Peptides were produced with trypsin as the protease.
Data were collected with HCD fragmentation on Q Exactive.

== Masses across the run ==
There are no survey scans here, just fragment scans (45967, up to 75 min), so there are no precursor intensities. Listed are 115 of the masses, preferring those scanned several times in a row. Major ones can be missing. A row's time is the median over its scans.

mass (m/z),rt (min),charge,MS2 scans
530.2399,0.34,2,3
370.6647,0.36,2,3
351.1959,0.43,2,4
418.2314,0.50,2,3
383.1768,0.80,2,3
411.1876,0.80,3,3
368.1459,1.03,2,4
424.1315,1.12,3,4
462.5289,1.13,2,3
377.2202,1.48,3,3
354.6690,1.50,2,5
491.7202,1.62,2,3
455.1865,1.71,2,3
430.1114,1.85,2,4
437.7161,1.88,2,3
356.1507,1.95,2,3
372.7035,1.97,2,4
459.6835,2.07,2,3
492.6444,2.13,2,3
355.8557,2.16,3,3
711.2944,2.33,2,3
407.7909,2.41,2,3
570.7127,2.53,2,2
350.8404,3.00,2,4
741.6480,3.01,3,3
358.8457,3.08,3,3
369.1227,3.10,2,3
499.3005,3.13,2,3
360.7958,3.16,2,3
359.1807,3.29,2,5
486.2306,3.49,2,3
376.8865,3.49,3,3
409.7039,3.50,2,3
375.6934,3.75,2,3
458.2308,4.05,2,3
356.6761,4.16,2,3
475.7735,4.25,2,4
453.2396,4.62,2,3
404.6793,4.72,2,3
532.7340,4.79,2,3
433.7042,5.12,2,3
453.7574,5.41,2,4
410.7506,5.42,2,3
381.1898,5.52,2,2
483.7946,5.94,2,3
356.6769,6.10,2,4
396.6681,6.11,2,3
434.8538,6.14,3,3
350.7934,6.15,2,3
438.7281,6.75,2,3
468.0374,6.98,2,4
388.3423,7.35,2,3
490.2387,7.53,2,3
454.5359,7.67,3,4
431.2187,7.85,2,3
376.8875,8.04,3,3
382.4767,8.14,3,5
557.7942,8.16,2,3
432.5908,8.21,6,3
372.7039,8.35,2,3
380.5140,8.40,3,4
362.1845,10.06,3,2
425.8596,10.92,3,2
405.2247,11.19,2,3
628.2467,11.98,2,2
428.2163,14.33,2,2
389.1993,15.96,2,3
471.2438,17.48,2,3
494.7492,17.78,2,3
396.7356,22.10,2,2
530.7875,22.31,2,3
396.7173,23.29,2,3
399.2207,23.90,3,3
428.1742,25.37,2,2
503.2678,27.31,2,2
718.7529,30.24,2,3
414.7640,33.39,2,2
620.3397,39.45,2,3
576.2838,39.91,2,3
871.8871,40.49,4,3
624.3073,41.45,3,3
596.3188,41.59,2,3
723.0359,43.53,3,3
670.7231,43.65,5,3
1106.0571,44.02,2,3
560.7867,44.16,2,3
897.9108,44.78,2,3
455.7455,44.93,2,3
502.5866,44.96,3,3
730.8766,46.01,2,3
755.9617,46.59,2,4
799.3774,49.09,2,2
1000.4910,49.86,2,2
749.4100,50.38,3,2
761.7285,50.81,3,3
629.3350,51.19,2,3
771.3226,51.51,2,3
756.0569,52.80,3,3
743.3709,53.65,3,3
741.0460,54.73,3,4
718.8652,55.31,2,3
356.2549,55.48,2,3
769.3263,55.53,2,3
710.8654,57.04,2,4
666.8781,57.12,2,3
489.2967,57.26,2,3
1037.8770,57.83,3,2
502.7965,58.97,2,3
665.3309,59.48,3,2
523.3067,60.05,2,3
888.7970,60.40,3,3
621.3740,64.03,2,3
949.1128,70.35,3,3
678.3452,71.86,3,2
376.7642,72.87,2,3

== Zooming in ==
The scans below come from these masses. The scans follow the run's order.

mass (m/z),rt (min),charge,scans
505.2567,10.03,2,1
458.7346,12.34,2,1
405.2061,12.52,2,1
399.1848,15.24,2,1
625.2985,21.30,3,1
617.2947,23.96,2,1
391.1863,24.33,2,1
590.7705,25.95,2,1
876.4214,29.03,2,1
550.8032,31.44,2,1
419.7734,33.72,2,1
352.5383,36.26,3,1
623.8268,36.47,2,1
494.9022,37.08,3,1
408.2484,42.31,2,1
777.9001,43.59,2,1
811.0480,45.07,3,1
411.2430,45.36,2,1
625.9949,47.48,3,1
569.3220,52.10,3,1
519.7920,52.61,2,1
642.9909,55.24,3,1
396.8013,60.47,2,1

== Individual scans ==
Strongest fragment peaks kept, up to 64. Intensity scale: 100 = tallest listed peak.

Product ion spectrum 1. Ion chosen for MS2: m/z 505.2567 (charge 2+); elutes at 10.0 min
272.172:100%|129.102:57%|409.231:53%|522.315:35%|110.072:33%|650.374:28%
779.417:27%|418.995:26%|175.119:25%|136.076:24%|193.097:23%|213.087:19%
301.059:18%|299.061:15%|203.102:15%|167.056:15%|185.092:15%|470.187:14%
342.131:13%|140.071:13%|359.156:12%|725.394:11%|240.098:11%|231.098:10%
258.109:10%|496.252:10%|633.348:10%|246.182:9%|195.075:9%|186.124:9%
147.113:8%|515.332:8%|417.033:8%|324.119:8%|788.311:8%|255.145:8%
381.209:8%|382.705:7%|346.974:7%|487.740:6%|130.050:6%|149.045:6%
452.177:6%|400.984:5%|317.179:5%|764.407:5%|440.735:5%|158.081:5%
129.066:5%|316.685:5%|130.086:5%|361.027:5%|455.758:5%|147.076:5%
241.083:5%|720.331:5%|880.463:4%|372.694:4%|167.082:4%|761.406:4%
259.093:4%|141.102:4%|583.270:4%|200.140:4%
Match: ETEQLHPR
Estimated probability: 99%
Peak annotations: imm. H at 110.072; y1 at 175.119; a2 at 203.102; b2-H2O at 213.087; b2 at 231.098; int EQ-H2O at 240.098; y2-NH3 at 255.145; int EQ at 258.109; y2 at 272.172; y5-NH3^2 at 317.179; b3-H2O at 342.131; int TEQ at 359.156; y6-H2O^2 at 381.209; y3 at 409.231; y7^2 at 440.735; b4-H2O at 470.187; prec-H2O^2 at 496.252; y4 at 522.315; b5-H2O at 583.270; y5-NH3 at 633.348; y5 at 650.374; b6-H2O at 720.331; y6-H2O at 761.406; y6 at 779.417; y7 at 880.463

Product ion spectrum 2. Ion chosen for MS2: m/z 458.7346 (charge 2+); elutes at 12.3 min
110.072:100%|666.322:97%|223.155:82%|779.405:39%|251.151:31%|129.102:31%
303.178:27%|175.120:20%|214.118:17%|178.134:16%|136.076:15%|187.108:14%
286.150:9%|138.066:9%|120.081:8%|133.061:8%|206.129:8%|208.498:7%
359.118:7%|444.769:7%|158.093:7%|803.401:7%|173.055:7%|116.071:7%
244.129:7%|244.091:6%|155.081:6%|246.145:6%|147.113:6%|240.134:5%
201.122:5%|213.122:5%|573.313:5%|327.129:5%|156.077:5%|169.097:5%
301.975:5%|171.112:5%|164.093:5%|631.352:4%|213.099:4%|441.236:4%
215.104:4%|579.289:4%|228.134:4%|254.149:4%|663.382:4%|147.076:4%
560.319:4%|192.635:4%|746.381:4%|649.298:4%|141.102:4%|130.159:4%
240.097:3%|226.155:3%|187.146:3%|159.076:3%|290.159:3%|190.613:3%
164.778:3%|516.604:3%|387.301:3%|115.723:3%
Match: HISFEQR
Estimated probability: 90%
Peak annotations: imm. H at 110.072; imm. F at 120.081; y1-NH3 at 158.093; y1 at 175.120; int IS at 201.122; a2 at 223.155; b2 at 251.151; y2-NH3 at 286.150; y2 at 303.178; y4 at 579.289; y5-NH3 at 649.298; y5 at 666.322; y6 at 779.405

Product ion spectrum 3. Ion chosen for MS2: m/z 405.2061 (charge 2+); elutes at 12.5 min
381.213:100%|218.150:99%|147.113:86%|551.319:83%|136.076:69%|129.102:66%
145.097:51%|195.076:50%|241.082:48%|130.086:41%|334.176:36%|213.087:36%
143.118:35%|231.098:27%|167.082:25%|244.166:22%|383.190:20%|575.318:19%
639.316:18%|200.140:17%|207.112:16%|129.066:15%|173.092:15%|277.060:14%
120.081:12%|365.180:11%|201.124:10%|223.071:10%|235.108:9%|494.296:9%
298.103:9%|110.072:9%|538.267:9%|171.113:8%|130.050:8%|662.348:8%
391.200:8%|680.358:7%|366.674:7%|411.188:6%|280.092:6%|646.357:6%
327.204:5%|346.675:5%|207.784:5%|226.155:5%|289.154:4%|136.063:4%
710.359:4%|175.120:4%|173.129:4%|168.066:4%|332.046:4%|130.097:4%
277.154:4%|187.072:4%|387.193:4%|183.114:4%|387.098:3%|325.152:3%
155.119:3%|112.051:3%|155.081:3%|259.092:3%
Match: EEGLYAK
Estimated probability: 98%
Peak annotations: y1-H2O at 129.102; y1-NH3 at 130.086; imm. Y at 136.076; int GL-CO at 143.118; y1 at 147.113; int GL at 171.113; int EG at 187.072; y2-H2O at 200.140; y2-NH3 at 201.124; int YA-CO at 207.112; y2 at 218.150; a2 at 231.098; int YA at 235.108; b2-H2O at 241.082; b2 at 259.092; int LY at 277.154; b3-H2O at 298.103; int GLY at 334.176; y3 at 381.213; b4-H2O at 411.188; y4 at 494.296; y5 at 551.319; y6-H2O at 662.348; y6 at 680.358

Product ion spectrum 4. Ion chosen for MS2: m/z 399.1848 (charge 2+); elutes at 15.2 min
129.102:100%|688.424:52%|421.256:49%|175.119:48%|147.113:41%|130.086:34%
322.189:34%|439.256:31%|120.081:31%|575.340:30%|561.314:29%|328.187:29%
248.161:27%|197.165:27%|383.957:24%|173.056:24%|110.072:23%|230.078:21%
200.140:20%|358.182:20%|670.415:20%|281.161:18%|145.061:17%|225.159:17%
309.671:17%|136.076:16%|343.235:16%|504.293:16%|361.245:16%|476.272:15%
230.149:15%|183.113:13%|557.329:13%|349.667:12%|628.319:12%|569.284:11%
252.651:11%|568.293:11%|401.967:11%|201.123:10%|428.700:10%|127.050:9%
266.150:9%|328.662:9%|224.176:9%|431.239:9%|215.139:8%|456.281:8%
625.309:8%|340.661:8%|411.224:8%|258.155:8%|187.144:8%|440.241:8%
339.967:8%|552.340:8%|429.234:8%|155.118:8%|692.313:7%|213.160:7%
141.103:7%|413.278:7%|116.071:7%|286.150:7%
Match: DGGM[Oxidation]VFR
Estimated probability: 99%
Peak annotations: imm. F at 120.081; a2 at 145.061; b2 at 173.056; y1 at 175.119; b3 at 230.078; y2 at 322.189; y3 at 421.256; y4-CH4SO at 504.293; y5-CH4SO at 561.314; y4 at 568.293; y5 at 625.309

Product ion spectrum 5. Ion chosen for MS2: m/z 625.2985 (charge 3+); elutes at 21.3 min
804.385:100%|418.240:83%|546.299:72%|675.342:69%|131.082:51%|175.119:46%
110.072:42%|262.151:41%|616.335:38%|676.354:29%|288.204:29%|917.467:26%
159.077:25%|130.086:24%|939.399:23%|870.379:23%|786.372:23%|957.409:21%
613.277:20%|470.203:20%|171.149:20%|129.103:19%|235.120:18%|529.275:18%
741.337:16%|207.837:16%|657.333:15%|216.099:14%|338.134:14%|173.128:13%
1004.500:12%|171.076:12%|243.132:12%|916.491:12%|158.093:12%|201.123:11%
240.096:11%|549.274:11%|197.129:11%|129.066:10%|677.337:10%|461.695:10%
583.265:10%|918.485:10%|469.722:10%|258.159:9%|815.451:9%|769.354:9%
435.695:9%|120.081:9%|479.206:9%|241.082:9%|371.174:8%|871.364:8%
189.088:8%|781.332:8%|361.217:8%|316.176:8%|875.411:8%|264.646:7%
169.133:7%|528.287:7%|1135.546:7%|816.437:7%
Match: SAGM[Oxidation]HLQESLEEQGVSR
Estimated probability: 99%
Peak annotations: imm. H at 110.072; int AG at 129.066; a2 at 131.082; y1-NH3 at 158.093; b2 at 159.077; int SL-CO at 173.128; y1 at 175.119; int SL at 201.123; b3 at 216.099; int LE at 243.132; y2 at 262.151; y5-H2O^2 at 264.646; y3 at 361.217; b7^2 at 371.174; y4 at 418.240; b8^2 at 435.695; b9-H2O^2 at 470.203; b9^2 at 479.206; y5-H2O at 528.287; y5-NH3 at 529.275; y5 at 546.299; b6-CH4SO at 549.274; b6 at 613.277; y6-H2O at 657.333; y6 at 675.342; b7-CH4SO at 677.337; b7 at 741.337; y7-H2O at 786.372; y7 at 804.385; b8 at 870.379; y8 at 917.467; b9-H2O at 939.399; b9 at 957.409; y9 at 1004.500

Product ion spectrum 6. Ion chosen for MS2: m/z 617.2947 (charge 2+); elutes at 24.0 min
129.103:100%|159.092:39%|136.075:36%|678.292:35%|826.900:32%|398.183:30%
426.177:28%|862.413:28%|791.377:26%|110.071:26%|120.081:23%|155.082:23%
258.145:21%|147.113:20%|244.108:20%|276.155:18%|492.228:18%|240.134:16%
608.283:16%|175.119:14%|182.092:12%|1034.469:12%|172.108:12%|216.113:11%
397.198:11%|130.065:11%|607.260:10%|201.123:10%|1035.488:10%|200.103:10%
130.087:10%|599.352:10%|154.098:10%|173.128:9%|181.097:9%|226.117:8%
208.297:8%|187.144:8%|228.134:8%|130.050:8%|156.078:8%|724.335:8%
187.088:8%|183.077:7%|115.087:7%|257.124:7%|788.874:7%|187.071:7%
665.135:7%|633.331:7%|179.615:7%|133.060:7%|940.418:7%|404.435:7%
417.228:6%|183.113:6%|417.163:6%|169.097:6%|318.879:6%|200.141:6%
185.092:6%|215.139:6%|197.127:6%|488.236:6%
Match: QAGWIADTDEK
Estimated probability: 99%
Peak annotations: y1-H2O at 129.103; y1-NH3 at 130.087; y1 at 147.113; imm. W at 159.092; a2 at 172.108; b2-H2O at 182.092; b2-NH3 at 183.077; b2 at 200.103; b3 at 257.124; y2-H2O at 258.145; y2 at 276.155; b4-NH3 at 426.177; y4 at 492.228; y5 at 607.260; prec-H2O^2 at 608.283; y6 at 678.292; b7-H2O at 724.335; y7 at 791.377; b9-H2O at 940.418; y9 at 1034.469

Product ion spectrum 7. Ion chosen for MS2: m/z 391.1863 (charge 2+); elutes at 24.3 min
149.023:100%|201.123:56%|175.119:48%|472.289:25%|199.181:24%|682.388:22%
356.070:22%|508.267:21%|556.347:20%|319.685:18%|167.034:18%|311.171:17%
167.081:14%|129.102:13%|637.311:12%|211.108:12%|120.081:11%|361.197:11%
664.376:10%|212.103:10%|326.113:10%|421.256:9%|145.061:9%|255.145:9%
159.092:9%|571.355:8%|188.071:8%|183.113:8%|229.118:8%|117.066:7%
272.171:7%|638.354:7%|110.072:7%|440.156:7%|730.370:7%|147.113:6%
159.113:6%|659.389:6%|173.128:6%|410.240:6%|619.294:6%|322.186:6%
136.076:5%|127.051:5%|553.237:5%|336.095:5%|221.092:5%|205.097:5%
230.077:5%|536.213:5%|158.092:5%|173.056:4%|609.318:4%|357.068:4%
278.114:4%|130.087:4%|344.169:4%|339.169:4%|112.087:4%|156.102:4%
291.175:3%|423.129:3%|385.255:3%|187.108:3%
Relative to scan 4, the neutral mass is about 16.00 Da lighter. The peaks in common include that scan's b2, b3, y1, y2 and y3. Moved by the same mass: that scan's y5 to 609.318.
Match: DGGMVFR
Estimated probability: 90%
Peak annotations: imm. R-NH3 at 112.087; imm. F at 120.081; a2 at 145.061; y1-NH3 at 158.092; b2 at 173.056; y1 at 175.119; b3 at 230.077; y2 at 322.186; y3 at 421.256; y5 at 609.318

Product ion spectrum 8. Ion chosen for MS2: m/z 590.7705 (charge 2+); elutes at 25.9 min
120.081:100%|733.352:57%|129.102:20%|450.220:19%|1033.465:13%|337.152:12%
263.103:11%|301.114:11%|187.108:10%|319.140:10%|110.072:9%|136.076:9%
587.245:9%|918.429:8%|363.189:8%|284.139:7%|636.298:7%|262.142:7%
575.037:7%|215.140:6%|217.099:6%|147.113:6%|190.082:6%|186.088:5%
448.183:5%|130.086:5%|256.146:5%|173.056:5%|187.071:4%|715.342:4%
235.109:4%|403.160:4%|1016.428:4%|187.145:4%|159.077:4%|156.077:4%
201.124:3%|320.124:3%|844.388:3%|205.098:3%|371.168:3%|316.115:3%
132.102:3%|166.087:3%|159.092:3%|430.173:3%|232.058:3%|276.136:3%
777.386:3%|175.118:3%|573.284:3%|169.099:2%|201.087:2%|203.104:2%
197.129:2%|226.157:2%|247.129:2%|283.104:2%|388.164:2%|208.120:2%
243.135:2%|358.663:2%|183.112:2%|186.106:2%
Match: FN[Deamidated]GQPWSTDK
Estimated probability: 99%
Peak annotations: imm. F at 120.081; y1-H2O at 129.102; y1-NH3 at 130.086; y1 at 147.113; imm. W at 159.092; int N[Deamidated]G at 173.056; int GQ at 186.088; a2 at 235.109; int PW-CO at 256.146; y2 at 262.142; b2 at 263.103; int PW at 284.139; int N[Deamidated]GQ at 301.114; b3 at 320.124; y6-NH3^2 at 358.663; y3 at 363.189; b4-H2O at 430.173; b4 at 448.183; y4 at 450.220; int PWSTD at 587.245; y5 at 636.298; y6-H2O at 715.342; y6 at 733.352; y7-NH3 at 844.388; y8 at 918.429; y9 at 1033.465

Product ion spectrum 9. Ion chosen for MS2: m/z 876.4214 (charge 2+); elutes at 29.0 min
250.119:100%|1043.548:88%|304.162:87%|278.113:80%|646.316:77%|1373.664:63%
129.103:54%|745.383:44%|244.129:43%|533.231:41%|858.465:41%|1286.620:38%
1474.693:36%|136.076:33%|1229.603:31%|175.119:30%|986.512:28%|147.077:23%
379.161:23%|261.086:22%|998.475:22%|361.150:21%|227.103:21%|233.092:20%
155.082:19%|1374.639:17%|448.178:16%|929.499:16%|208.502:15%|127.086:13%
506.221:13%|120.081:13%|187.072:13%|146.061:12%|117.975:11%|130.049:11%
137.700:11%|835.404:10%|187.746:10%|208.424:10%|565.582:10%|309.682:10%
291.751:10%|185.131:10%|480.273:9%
Match: NYTSGGEGGALVINDER
Estimated probability: 99%
Peak annotations: imm. Y at 136.076; y1 at 175.119; int GE at 187.072; a2 at 250.119; b2-NH3 at 261.086; b2 at 278.113; y2 at 304.162; b3-H2O at 361.150; b3 at 379.161; b4-H2O at 448.178; y4 at 533.231; y5 at 646.316; y6 at 745.383; y7 at 858.465; y8 at 929.499; y10 at 1043.548; y12 at 1229.603; y13 at 1286.620; y14 at 1373.664

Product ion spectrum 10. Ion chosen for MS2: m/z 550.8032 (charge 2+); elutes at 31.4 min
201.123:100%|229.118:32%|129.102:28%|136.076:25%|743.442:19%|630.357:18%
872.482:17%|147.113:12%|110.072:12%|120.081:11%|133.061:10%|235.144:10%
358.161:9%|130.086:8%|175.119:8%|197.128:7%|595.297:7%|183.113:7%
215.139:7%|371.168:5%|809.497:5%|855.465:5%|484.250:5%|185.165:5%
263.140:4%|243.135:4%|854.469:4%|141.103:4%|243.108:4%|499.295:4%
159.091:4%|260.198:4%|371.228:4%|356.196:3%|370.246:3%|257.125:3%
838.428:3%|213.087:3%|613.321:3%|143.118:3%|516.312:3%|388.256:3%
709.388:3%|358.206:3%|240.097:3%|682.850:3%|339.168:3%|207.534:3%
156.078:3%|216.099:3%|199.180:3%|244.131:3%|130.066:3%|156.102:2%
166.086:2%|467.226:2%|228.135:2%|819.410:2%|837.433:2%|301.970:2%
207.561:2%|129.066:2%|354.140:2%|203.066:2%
Match: DLELNQQLK
Estimated probability: 99%
Peak annotations: y1-H2O at 129.102; y1-NH3 at 130.086; y1 at 147.113; a2 at 201.123; int LE-CO at 215.139; int LN at 228.135; b2 at 229.118; int NQ at 243.108; int LE at 243.135; int QQ at 257.125; y2 at 260.198; int LNQ at 356.196; b3 at 358.161; y3-H2O at 370.246; int NQQ at 371.168; y3-NH3 at 371.228; y3 at 388.256; int LNQQ at 484.250; y4 at 516.312; y5 at 630.357; y6 at 743.442; y7-H2O at 854.469; y7-NH3 at 855.465; y7 at 872.482

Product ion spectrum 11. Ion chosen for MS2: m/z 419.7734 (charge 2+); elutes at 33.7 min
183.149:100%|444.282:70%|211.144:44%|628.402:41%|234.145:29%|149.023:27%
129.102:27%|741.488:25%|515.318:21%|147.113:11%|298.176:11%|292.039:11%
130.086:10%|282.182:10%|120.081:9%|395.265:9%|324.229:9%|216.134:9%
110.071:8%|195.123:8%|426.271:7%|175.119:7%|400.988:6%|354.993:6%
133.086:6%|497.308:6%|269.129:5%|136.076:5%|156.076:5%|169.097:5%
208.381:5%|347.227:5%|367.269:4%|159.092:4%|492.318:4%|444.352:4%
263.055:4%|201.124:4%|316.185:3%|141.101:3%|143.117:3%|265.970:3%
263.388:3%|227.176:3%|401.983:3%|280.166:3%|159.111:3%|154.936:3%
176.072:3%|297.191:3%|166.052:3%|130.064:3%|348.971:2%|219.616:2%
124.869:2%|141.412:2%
Match: PLLAPLSK
Estimated probability: 99%
Peak annotations: y1-H2O at 129.102; y1-NH3 at 130.086; int AP-CO at 141.101; y1 at 147.113; int AP at 169.097; a2 at 183.149; int LS at 201.124; b2 at 211.144; y2-H2O at 216.134; int LL at 227.176; y2 at 234.145; int PLS-H2O at 280.166; int LAP at 282.182; int PLS at 298.176; b3 at 324.229; y3 at 347.227; a4 at 367.269; b4 at 395.265; y4-H2O at 426.271; y4 at 444.282; b5 at 492.318; y5-H2O at 497.308; y5 at 515.318; y6 at 628.402; y7 at 741.488

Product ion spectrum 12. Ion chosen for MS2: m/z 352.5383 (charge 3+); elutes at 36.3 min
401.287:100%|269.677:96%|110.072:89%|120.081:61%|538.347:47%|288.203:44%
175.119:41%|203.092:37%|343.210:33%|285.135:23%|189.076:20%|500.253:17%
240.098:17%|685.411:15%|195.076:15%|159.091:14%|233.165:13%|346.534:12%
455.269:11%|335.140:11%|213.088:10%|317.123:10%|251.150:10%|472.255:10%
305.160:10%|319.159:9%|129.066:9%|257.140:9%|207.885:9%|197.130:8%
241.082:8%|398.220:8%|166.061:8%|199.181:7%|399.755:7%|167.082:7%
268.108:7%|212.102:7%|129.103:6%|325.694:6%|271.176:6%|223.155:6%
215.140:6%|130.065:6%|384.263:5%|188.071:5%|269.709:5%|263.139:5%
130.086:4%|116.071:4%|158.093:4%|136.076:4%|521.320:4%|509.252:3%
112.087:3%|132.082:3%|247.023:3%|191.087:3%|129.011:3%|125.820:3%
Match: QELFHLIR
Estimated probability: 99%
Peak annotations: imm. H at 110.072; imm. R-NH3 at 112.087; imm. F at 120.081; y1-NH3 at 158.093; y1 at 175.119; int HL-CO at 223.155; b2-H2O at 240.098; b2-NH3 at 241.082; int HL at 251.150; int FH-CO at 257.140; y4^2 at 269.677; y2-NH3 at 271.176; int FH at 285.135; y2 at 288.203; b5-H2O^2 at 319.159; y5^2 at 343.210; prec-H2O^3 at 346.534; y3-NH3 at 384.263; int LFH at 398.220; y6^2 at 399.755; y3 at 401.287; y7-H2O^2 at 455.269; b4-H2O at 500.253; y4-NH3 at 521.320; y4 at 538.347; y5 at 685.411

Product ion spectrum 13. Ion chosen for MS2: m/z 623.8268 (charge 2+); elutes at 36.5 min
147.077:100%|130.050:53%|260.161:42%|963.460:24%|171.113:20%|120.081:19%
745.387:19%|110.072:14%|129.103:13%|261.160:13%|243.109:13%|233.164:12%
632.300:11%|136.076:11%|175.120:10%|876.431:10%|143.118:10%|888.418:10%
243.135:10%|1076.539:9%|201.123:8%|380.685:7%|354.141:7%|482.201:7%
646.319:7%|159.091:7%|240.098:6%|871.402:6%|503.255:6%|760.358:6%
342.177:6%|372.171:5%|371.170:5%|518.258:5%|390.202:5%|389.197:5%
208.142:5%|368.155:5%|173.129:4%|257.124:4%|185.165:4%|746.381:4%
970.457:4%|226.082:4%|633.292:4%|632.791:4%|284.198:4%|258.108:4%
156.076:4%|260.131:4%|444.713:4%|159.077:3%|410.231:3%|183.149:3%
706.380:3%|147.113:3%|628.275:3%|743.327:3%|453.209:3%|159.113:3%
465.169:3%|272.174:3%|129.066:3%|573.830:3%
Match: VALSMIEQAER
Estimated probability: 99%
Peak annotations: a2 at 143.118; b2 at 171.113; y1 at 175.120; b3 at 284.198; y4 at 503.255; y5 at 632.300; y6 at 745.387; y7 at 876.431; y8 at 963.460; y9 at 1076.539

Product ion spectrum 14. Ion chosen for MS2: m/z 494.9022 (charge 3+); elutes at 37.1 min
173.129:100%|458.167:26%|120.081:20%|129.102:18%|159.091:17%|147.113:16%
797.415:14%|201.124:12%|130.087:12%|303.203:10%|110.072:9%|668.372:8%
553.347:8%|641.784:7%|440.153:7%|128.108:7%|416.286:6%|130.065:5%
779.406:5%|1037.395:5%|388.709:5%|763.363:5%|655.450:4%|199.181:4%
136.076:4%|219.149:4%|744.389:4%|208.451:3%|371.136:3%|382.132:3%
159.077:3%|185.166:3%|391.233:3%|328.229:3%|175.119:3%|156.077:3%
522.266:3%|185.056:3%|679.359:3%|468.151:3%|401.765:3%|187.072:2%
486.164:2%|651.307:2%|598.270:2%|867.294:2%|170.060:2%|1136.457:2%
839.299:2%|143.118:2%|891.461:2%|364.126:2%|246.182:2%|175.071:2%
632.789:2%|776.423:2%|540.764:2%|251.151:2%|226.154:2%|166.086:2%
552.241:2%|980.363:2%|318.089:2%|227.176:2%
Match: unknown

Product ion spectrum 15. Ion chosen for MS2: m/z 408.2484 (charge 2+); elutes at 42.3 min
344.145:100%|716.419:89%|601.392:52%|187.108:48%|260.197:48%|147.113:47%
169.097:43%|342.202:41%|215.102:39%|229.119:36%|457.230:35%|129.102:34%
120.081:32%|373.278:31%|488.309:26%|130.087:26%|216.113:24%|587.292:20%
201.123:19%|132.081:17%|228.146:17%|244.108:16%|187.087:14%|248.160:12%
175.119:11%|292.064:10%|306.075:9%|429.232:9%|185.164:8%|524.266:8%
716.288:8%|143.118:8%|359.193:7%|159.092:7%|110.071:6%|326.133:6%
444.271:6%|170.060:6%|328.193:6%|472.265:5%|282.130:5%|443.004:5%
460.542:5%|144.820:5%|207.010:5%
Match: VDLDLLK
Estimated probability: 99%
Peak annotations: y1-H2O at 129.102; y1-NH3 at 130.087; y1 at 147.113; a2 at 187.108; int DL-CO at 201.123; b2 at 215.102; int DL at 229.119; y2 at 260.197; int LDL at 342.202; int DLD at 344.145; y3 at 373.278; int DLDL at 457.230; y4 at 488.309; y5 at 601.392; y6 at 716.419

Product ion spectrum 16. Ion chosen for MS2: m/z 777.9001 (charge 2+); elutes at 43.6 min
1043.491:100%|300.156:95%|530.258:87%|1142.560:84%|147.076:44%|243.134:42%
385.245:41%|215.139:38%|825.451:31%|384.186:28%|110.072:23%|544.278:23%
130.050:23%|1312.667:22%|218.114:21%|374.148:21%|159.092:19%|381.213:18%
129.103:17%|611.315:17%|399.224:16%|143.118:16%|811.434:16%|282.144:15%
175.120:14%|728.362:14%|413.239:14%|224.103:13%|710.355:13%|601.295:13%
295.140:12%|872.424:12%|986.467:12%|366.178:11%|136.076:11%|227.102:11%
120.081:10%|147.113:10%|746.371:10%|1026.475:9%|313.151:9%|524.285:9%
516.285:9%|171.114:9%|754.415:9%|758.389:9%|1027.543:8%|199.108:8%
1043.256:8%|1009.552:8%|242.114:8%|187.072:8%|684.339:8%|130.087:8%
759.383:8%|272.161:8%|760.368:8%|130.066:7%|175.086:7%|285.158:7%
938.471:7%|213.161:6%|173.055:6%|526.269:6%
Match: IEGIVGNNFSSYVR
Estimated probability: 50%
Alternatives: LEGIVGNNFSSYVR (50%)
These differ only by I and L, which have the same mass.
Peak annotations, assuming the first: imm. F at 120.081; imm. Y at 136.076; int GI-CO at 143.118; int GI at 171.114; y1 at 175.120; int EG at 187.072; int IV at 213.161; a2 at 215.139; b2 at 243.134; a3 at 272.161; b3-H2O at 282.144; b3 at 300.156; a4 at 385.245; int EGIV at 399.224; b4 at 413.239; y4 at 524.285; y5 at 611.315; y6 at 758.389; y7 at 872.424; y8 at 986.467; y9-NH3 at 1026.475; y9 at 1043.491; y10 at 1142.560; y12 at 1312.667

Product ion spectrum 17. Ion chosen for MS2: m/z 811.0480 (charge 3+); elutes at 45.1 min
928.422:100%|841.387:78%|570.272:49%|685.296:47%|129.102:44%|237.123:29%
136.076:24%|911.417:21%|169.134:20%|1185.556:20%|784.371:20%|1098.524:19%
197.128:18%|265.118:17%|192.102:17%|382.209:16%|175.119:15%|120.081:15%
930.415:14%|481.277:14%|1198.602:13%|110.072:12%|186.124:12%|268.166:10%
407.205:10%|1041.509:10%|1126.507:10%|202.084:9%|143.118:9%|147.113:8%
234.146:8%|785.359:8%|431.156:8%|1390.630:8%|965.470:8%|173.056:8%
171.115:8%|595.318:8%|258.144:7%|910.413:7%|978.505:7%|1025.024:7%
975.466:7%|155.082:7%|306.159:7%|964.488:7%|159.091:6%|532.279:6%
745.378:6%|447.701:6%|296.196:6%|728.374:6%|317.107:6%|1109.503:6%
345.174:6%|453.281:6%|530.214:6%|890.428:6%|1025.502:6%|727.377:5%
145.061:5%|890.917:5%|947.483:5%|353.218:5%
Match: YTPGLNVNSNDASGLSGVDYTMR
Estimated probability: 99%
Peak annotations: imm. Y at 136.076; int GL-CO at 143.118; int SG at 145.061; int PG at 155.082; int GL at 171.115; y1 at 175.119; int NS at 202.084; a2 at 237.123; int SGL at 258.144; b2 at 265.118; int PGL at 268.166; y2 at 306.159; int SND at 317.107; int PGLN at 382.209; y3 at 407.205; int PGLNV at 481.277; b5 at 532.279; y4 at 570.272; int PGLNVN at 595.318; y5 at 685.296; b7-H2O at 727.377; b7-NH3 at 728.374; b7 at 745.378; y6 at 784.371; y7 at 841.387; y8-H2O at 910.413; y8 at 928.422; y9 at 1041.509; y10 at 1098.524; y11 at 1185.556; b14 at 1390.630

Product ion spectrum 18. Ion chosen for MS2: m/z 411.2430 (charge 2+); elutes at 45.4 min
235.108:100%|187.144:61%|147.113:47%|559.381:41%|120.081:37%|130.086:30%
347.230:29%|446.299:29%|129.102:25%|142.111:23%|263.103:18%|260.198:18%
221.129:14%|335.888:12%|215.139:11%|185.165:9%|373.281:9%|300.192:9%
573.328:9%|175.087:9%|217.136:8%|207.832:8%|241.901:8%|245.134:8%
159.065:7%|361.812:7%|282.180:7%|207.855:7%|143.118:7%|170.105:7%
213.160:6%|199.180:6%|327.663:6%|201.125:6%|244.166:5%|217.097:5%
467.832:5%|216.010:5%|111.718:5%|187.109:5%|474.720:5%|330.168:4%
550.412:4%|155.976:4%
Match: DFLVSLK
Estimated probability: 85%
Peak annotations: imm. F at 120.081; y1-H2O at 129.102; y1-NH3 at 130.086; y1 at 147.113; int LV-CO at 185.165; int VS at 187.109; int SL at 201.125; int LV at 213.160; y4-NH3^2 at 215.139; a2 at 235.108; y2 at 260.198; b2 at 263.103; int LVS-H2O at 282.180; int LVS at 300.192; y3 at 347.230; y4 at 446.299; y5 at 559.381

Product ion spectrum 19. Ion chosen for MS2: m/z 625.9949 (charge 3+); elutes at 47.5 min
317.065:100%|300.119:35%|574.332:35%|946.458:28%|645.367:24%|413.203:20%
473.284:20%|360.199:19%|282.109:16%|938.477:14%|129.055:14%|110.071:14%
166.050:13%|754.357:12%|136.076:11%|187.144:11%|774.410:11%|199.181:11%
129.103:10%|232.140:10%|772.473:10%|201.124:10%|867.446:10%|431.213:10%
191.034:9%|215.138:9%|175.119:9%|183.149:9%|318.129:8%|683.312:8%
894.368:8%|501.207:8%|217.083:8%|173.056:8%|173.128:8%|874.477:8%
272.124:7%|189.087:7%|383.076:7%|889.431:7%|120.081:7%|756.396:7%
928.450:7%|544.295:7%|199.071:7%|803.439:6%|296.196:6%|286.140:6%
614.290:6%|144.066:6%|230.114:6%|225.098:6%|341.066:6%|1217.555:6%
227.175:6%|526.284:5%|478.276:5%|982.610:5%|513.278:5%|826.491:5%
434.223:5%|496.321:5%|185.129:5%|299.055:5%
Match: DTTIIIDGVGDEATIQGR via the M+2 peak
Estimated probability: 99%
Peak annotations: y1 at 175.119; a2 at 189.087; b2-H2O at 199.071; b2 at 217.083; y2 at 232.140; int DGV at 272.124; int IDG at 286.140; b3-H2O at 300.119; b3 at 318.129; y3 at 360.199; b4-H2O at 413.203; b4 at 431.213; y4 at 473.284; b5-H2O at 526.284; b5 at 544.295; y5 at 574.332; y6 at 645.367; y7-H2O at 756.396; y7 at 774.410; y8 at 889.431; y9-H2O at 928.450; y9 at 946.458

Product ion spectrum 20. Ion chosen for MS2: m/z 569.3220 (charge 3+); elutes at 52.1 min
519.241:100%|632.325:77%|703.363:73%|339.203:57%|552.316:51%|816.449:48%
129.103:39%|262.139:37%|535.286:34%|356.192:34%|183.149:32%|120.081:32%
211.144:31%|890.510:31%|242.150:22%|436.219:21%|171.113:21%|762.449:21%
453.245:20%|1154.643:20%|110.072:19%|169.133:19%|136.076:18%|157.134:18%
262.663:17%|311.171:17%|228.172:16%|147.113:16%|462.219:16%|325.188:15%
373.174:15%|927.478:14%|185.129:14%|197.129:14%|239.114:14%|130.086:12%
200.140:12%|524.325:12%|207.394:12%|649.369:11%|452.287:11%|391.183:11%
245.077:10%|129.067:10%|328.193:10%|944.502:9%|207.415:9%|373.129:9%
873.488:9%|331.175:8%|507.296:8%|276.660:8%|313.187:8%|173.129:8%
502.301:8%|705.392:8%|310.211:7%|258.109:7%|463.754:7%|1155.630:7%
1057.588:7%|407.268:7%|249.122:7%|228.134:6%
Match: LGANPVPLQLAIGAEDK
Estimated probability: 99%
Peak annotations: int GA at 129.067; y1-H2O at 129.103; y1-NH3 at 130.086; y1 at 147.113; int LA-CO at 157.134; int PV-CO at 169.133; b2 at 171.113; int PL-CO at 183.149; int LA at 185.129; int PV at 197.129; int PL at 211.144; b3 at 242.150; int ED at 245.077; int GAE at 258.109; y2 at 262.139; int VPL at 310.211; int NPV at 311.171; int QLA at 313.187; int PLQ at 339.203; b4 at 356.192; y3-H2O at 373.174; y3 at 391.183; int PVPL at 407.268; b5-NH3 at 436.219; int PLQL at 452.287; b5 at 453.245; y4 at 462.219; y9-H2O^2 at 463.754; y5 at 519.241; b6-NH3 at 535.286; b6 at 552.316; y6 at 632.325; b7 at 649.369; y7 at 703.363; b8 at 762.449; y8 at 816.449; b9-NH3 at 873.488; b9 at 890.510; y9-NH3 at 927.478; y9 at 944.502; y10 at 1057.588; y11 at 1154.643

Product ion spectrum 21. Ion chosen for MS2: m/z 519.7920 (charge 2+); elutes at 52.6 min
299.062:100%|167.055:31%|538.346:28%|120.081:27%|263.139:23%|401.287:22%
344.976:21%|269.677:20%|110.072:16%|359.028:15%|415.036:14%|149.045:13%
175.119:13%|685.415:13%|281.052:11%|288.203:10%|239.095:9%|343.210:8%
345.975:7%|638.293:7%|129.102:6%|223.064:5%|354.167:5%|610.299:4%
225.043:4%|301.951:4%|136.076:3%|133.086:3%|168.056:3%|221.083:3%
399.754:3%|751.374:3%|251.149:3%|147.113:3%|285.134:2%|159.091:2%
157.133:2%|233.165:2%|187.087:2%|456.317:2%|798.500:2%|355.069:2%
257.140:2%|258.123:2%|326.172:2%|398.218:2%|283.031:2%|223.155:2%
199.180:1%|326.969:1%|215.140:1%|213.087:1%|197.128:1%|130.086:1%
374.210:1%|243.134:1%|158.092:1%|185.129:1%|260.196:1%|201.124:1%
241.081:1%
Against scan 12, this peptide measures about 17.02 Da lighter. The peaks in common include scan 12's y1, y2, y3, y4, y4^2, y5, y5^2 and y6^2.
Match: [Gln->pyro-Glu]-QELFHLIR
Estimated probability: 99%
Peak annotations: imm. H at 110.072; imm. F at 120.081; y1-NH3 at 158.092; y1 at 175.119; a2 at 213.087; b2 at 241.081; y4^2 at 269.677; y2 at 288.203; a3 at 326.172; y5^2 at 343.210; b3 at 354.167; int LFH at 398.218; y6^2 at 399.754; y3 at 401.287; y4 at 538.346; a5 at 610.299; b5 at 638.293; y5 at 685.415; b6 at 751.374; y6 at 798.500

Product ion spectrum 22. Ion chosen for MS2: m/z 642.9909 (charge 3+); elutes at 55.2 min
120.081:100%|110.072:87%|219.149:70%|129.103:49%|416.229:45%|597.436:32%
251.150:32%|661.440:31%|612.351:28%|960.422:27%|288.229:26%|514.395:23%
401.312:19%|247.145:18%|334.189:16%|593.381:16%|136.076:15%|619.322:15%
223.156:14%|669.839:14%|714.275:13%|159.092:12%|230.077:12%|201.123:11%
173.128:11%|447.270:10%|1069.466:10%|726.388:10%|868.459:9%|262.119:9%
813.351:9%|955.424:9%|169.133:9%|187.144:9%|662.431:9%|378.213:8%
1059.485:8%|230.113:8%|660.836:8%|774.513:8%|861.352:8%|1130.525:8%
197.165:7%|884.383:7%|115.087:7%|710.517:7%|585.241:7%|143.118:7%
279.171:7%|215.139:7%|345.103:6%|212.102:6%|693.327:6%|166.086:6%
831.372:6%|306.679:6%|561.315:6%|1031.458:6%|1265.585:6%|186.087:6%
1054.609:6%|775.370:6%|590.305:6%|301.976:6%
Match: VFNFDHAEVAANPVHLF
Estimated probability: 99%
Peak annotations: imm. H at 110.072; imm. F at 120.081; y1 at 166.086; int AN at 186.087; int NP at 212.102; a2 at 219.149; int HL-CO at 223.156; b2 at 247.145; int HL at 251.150; int FN at 262.119; y2 at 279.171; y5^2 at 306.679; int PVH at 334.189; y3 at 416.229; int PVHL at 447.270; y5 at 612.351; y6 at 726.388; y14-NH3^2 at 775.370; b7 at 831.372; y8 at 868.459; b8 at 960.422; b9 at 1059.485; b10 at 1130.525

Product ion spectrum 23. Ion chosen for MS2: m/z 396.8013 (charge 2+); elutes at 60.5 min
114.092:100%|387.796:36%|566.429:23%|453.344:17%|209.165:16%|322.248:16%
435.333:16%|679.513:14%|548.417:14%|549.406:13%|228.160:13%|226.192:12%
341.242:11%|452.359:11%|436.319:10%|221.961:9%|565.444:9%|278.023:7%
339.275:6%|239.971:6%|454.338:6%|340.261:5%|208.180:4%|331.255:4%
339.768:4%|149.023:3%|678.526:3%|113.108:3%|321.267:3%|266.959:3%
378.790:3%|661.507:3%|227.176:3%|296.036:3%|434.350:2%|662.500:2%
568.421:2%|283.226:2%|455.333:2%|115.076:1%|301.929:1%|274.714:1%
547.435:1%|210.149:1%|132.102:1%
Match: not identified

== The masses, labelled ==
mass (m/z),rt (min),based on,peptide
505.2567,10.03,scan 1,ETEQLHPR
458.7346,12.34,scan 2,HISFEQR
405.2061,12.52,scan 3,EEGLYAK
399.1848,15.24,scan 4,DGGM[Oxidation]VFR
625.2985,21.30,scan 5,SAGM[Oxidation]HLQESLEEQGVSR
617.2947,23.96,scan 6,QAGWIADTDEK
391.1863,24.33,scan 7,DGGMVFR
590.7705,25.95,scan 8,FN[Deamidated]GQPWSTDK
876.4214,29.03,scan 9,NYTSGGEGGALVINDER
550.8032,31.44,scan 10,DLELNQQLK
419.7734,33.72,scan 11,PLLAPLSK
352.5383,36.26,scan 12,QELFHLIR
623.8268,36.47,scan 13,VALSMIEQAER
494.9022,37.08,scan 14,unassigned
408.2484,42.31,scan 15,VDLDLLK
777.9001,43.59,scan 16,IEGIVGNNFSSYVR (I or L uncertain)
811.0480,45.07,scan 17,YTPGLNVNSNDASGLSGVDYTMR
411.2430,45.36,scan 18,DFLVSLK
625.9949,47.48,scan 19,DTTIIIDGVGDEATIQGR via the M+2 peak
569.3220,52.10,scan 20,LGANPVPLQLAIGAEDK
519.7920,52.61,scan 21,[Gln->pyro-Glu]-QELFHLIR
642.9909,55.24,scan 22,VFNFDHAEVAANPVHLF
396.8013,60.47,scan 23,unassigned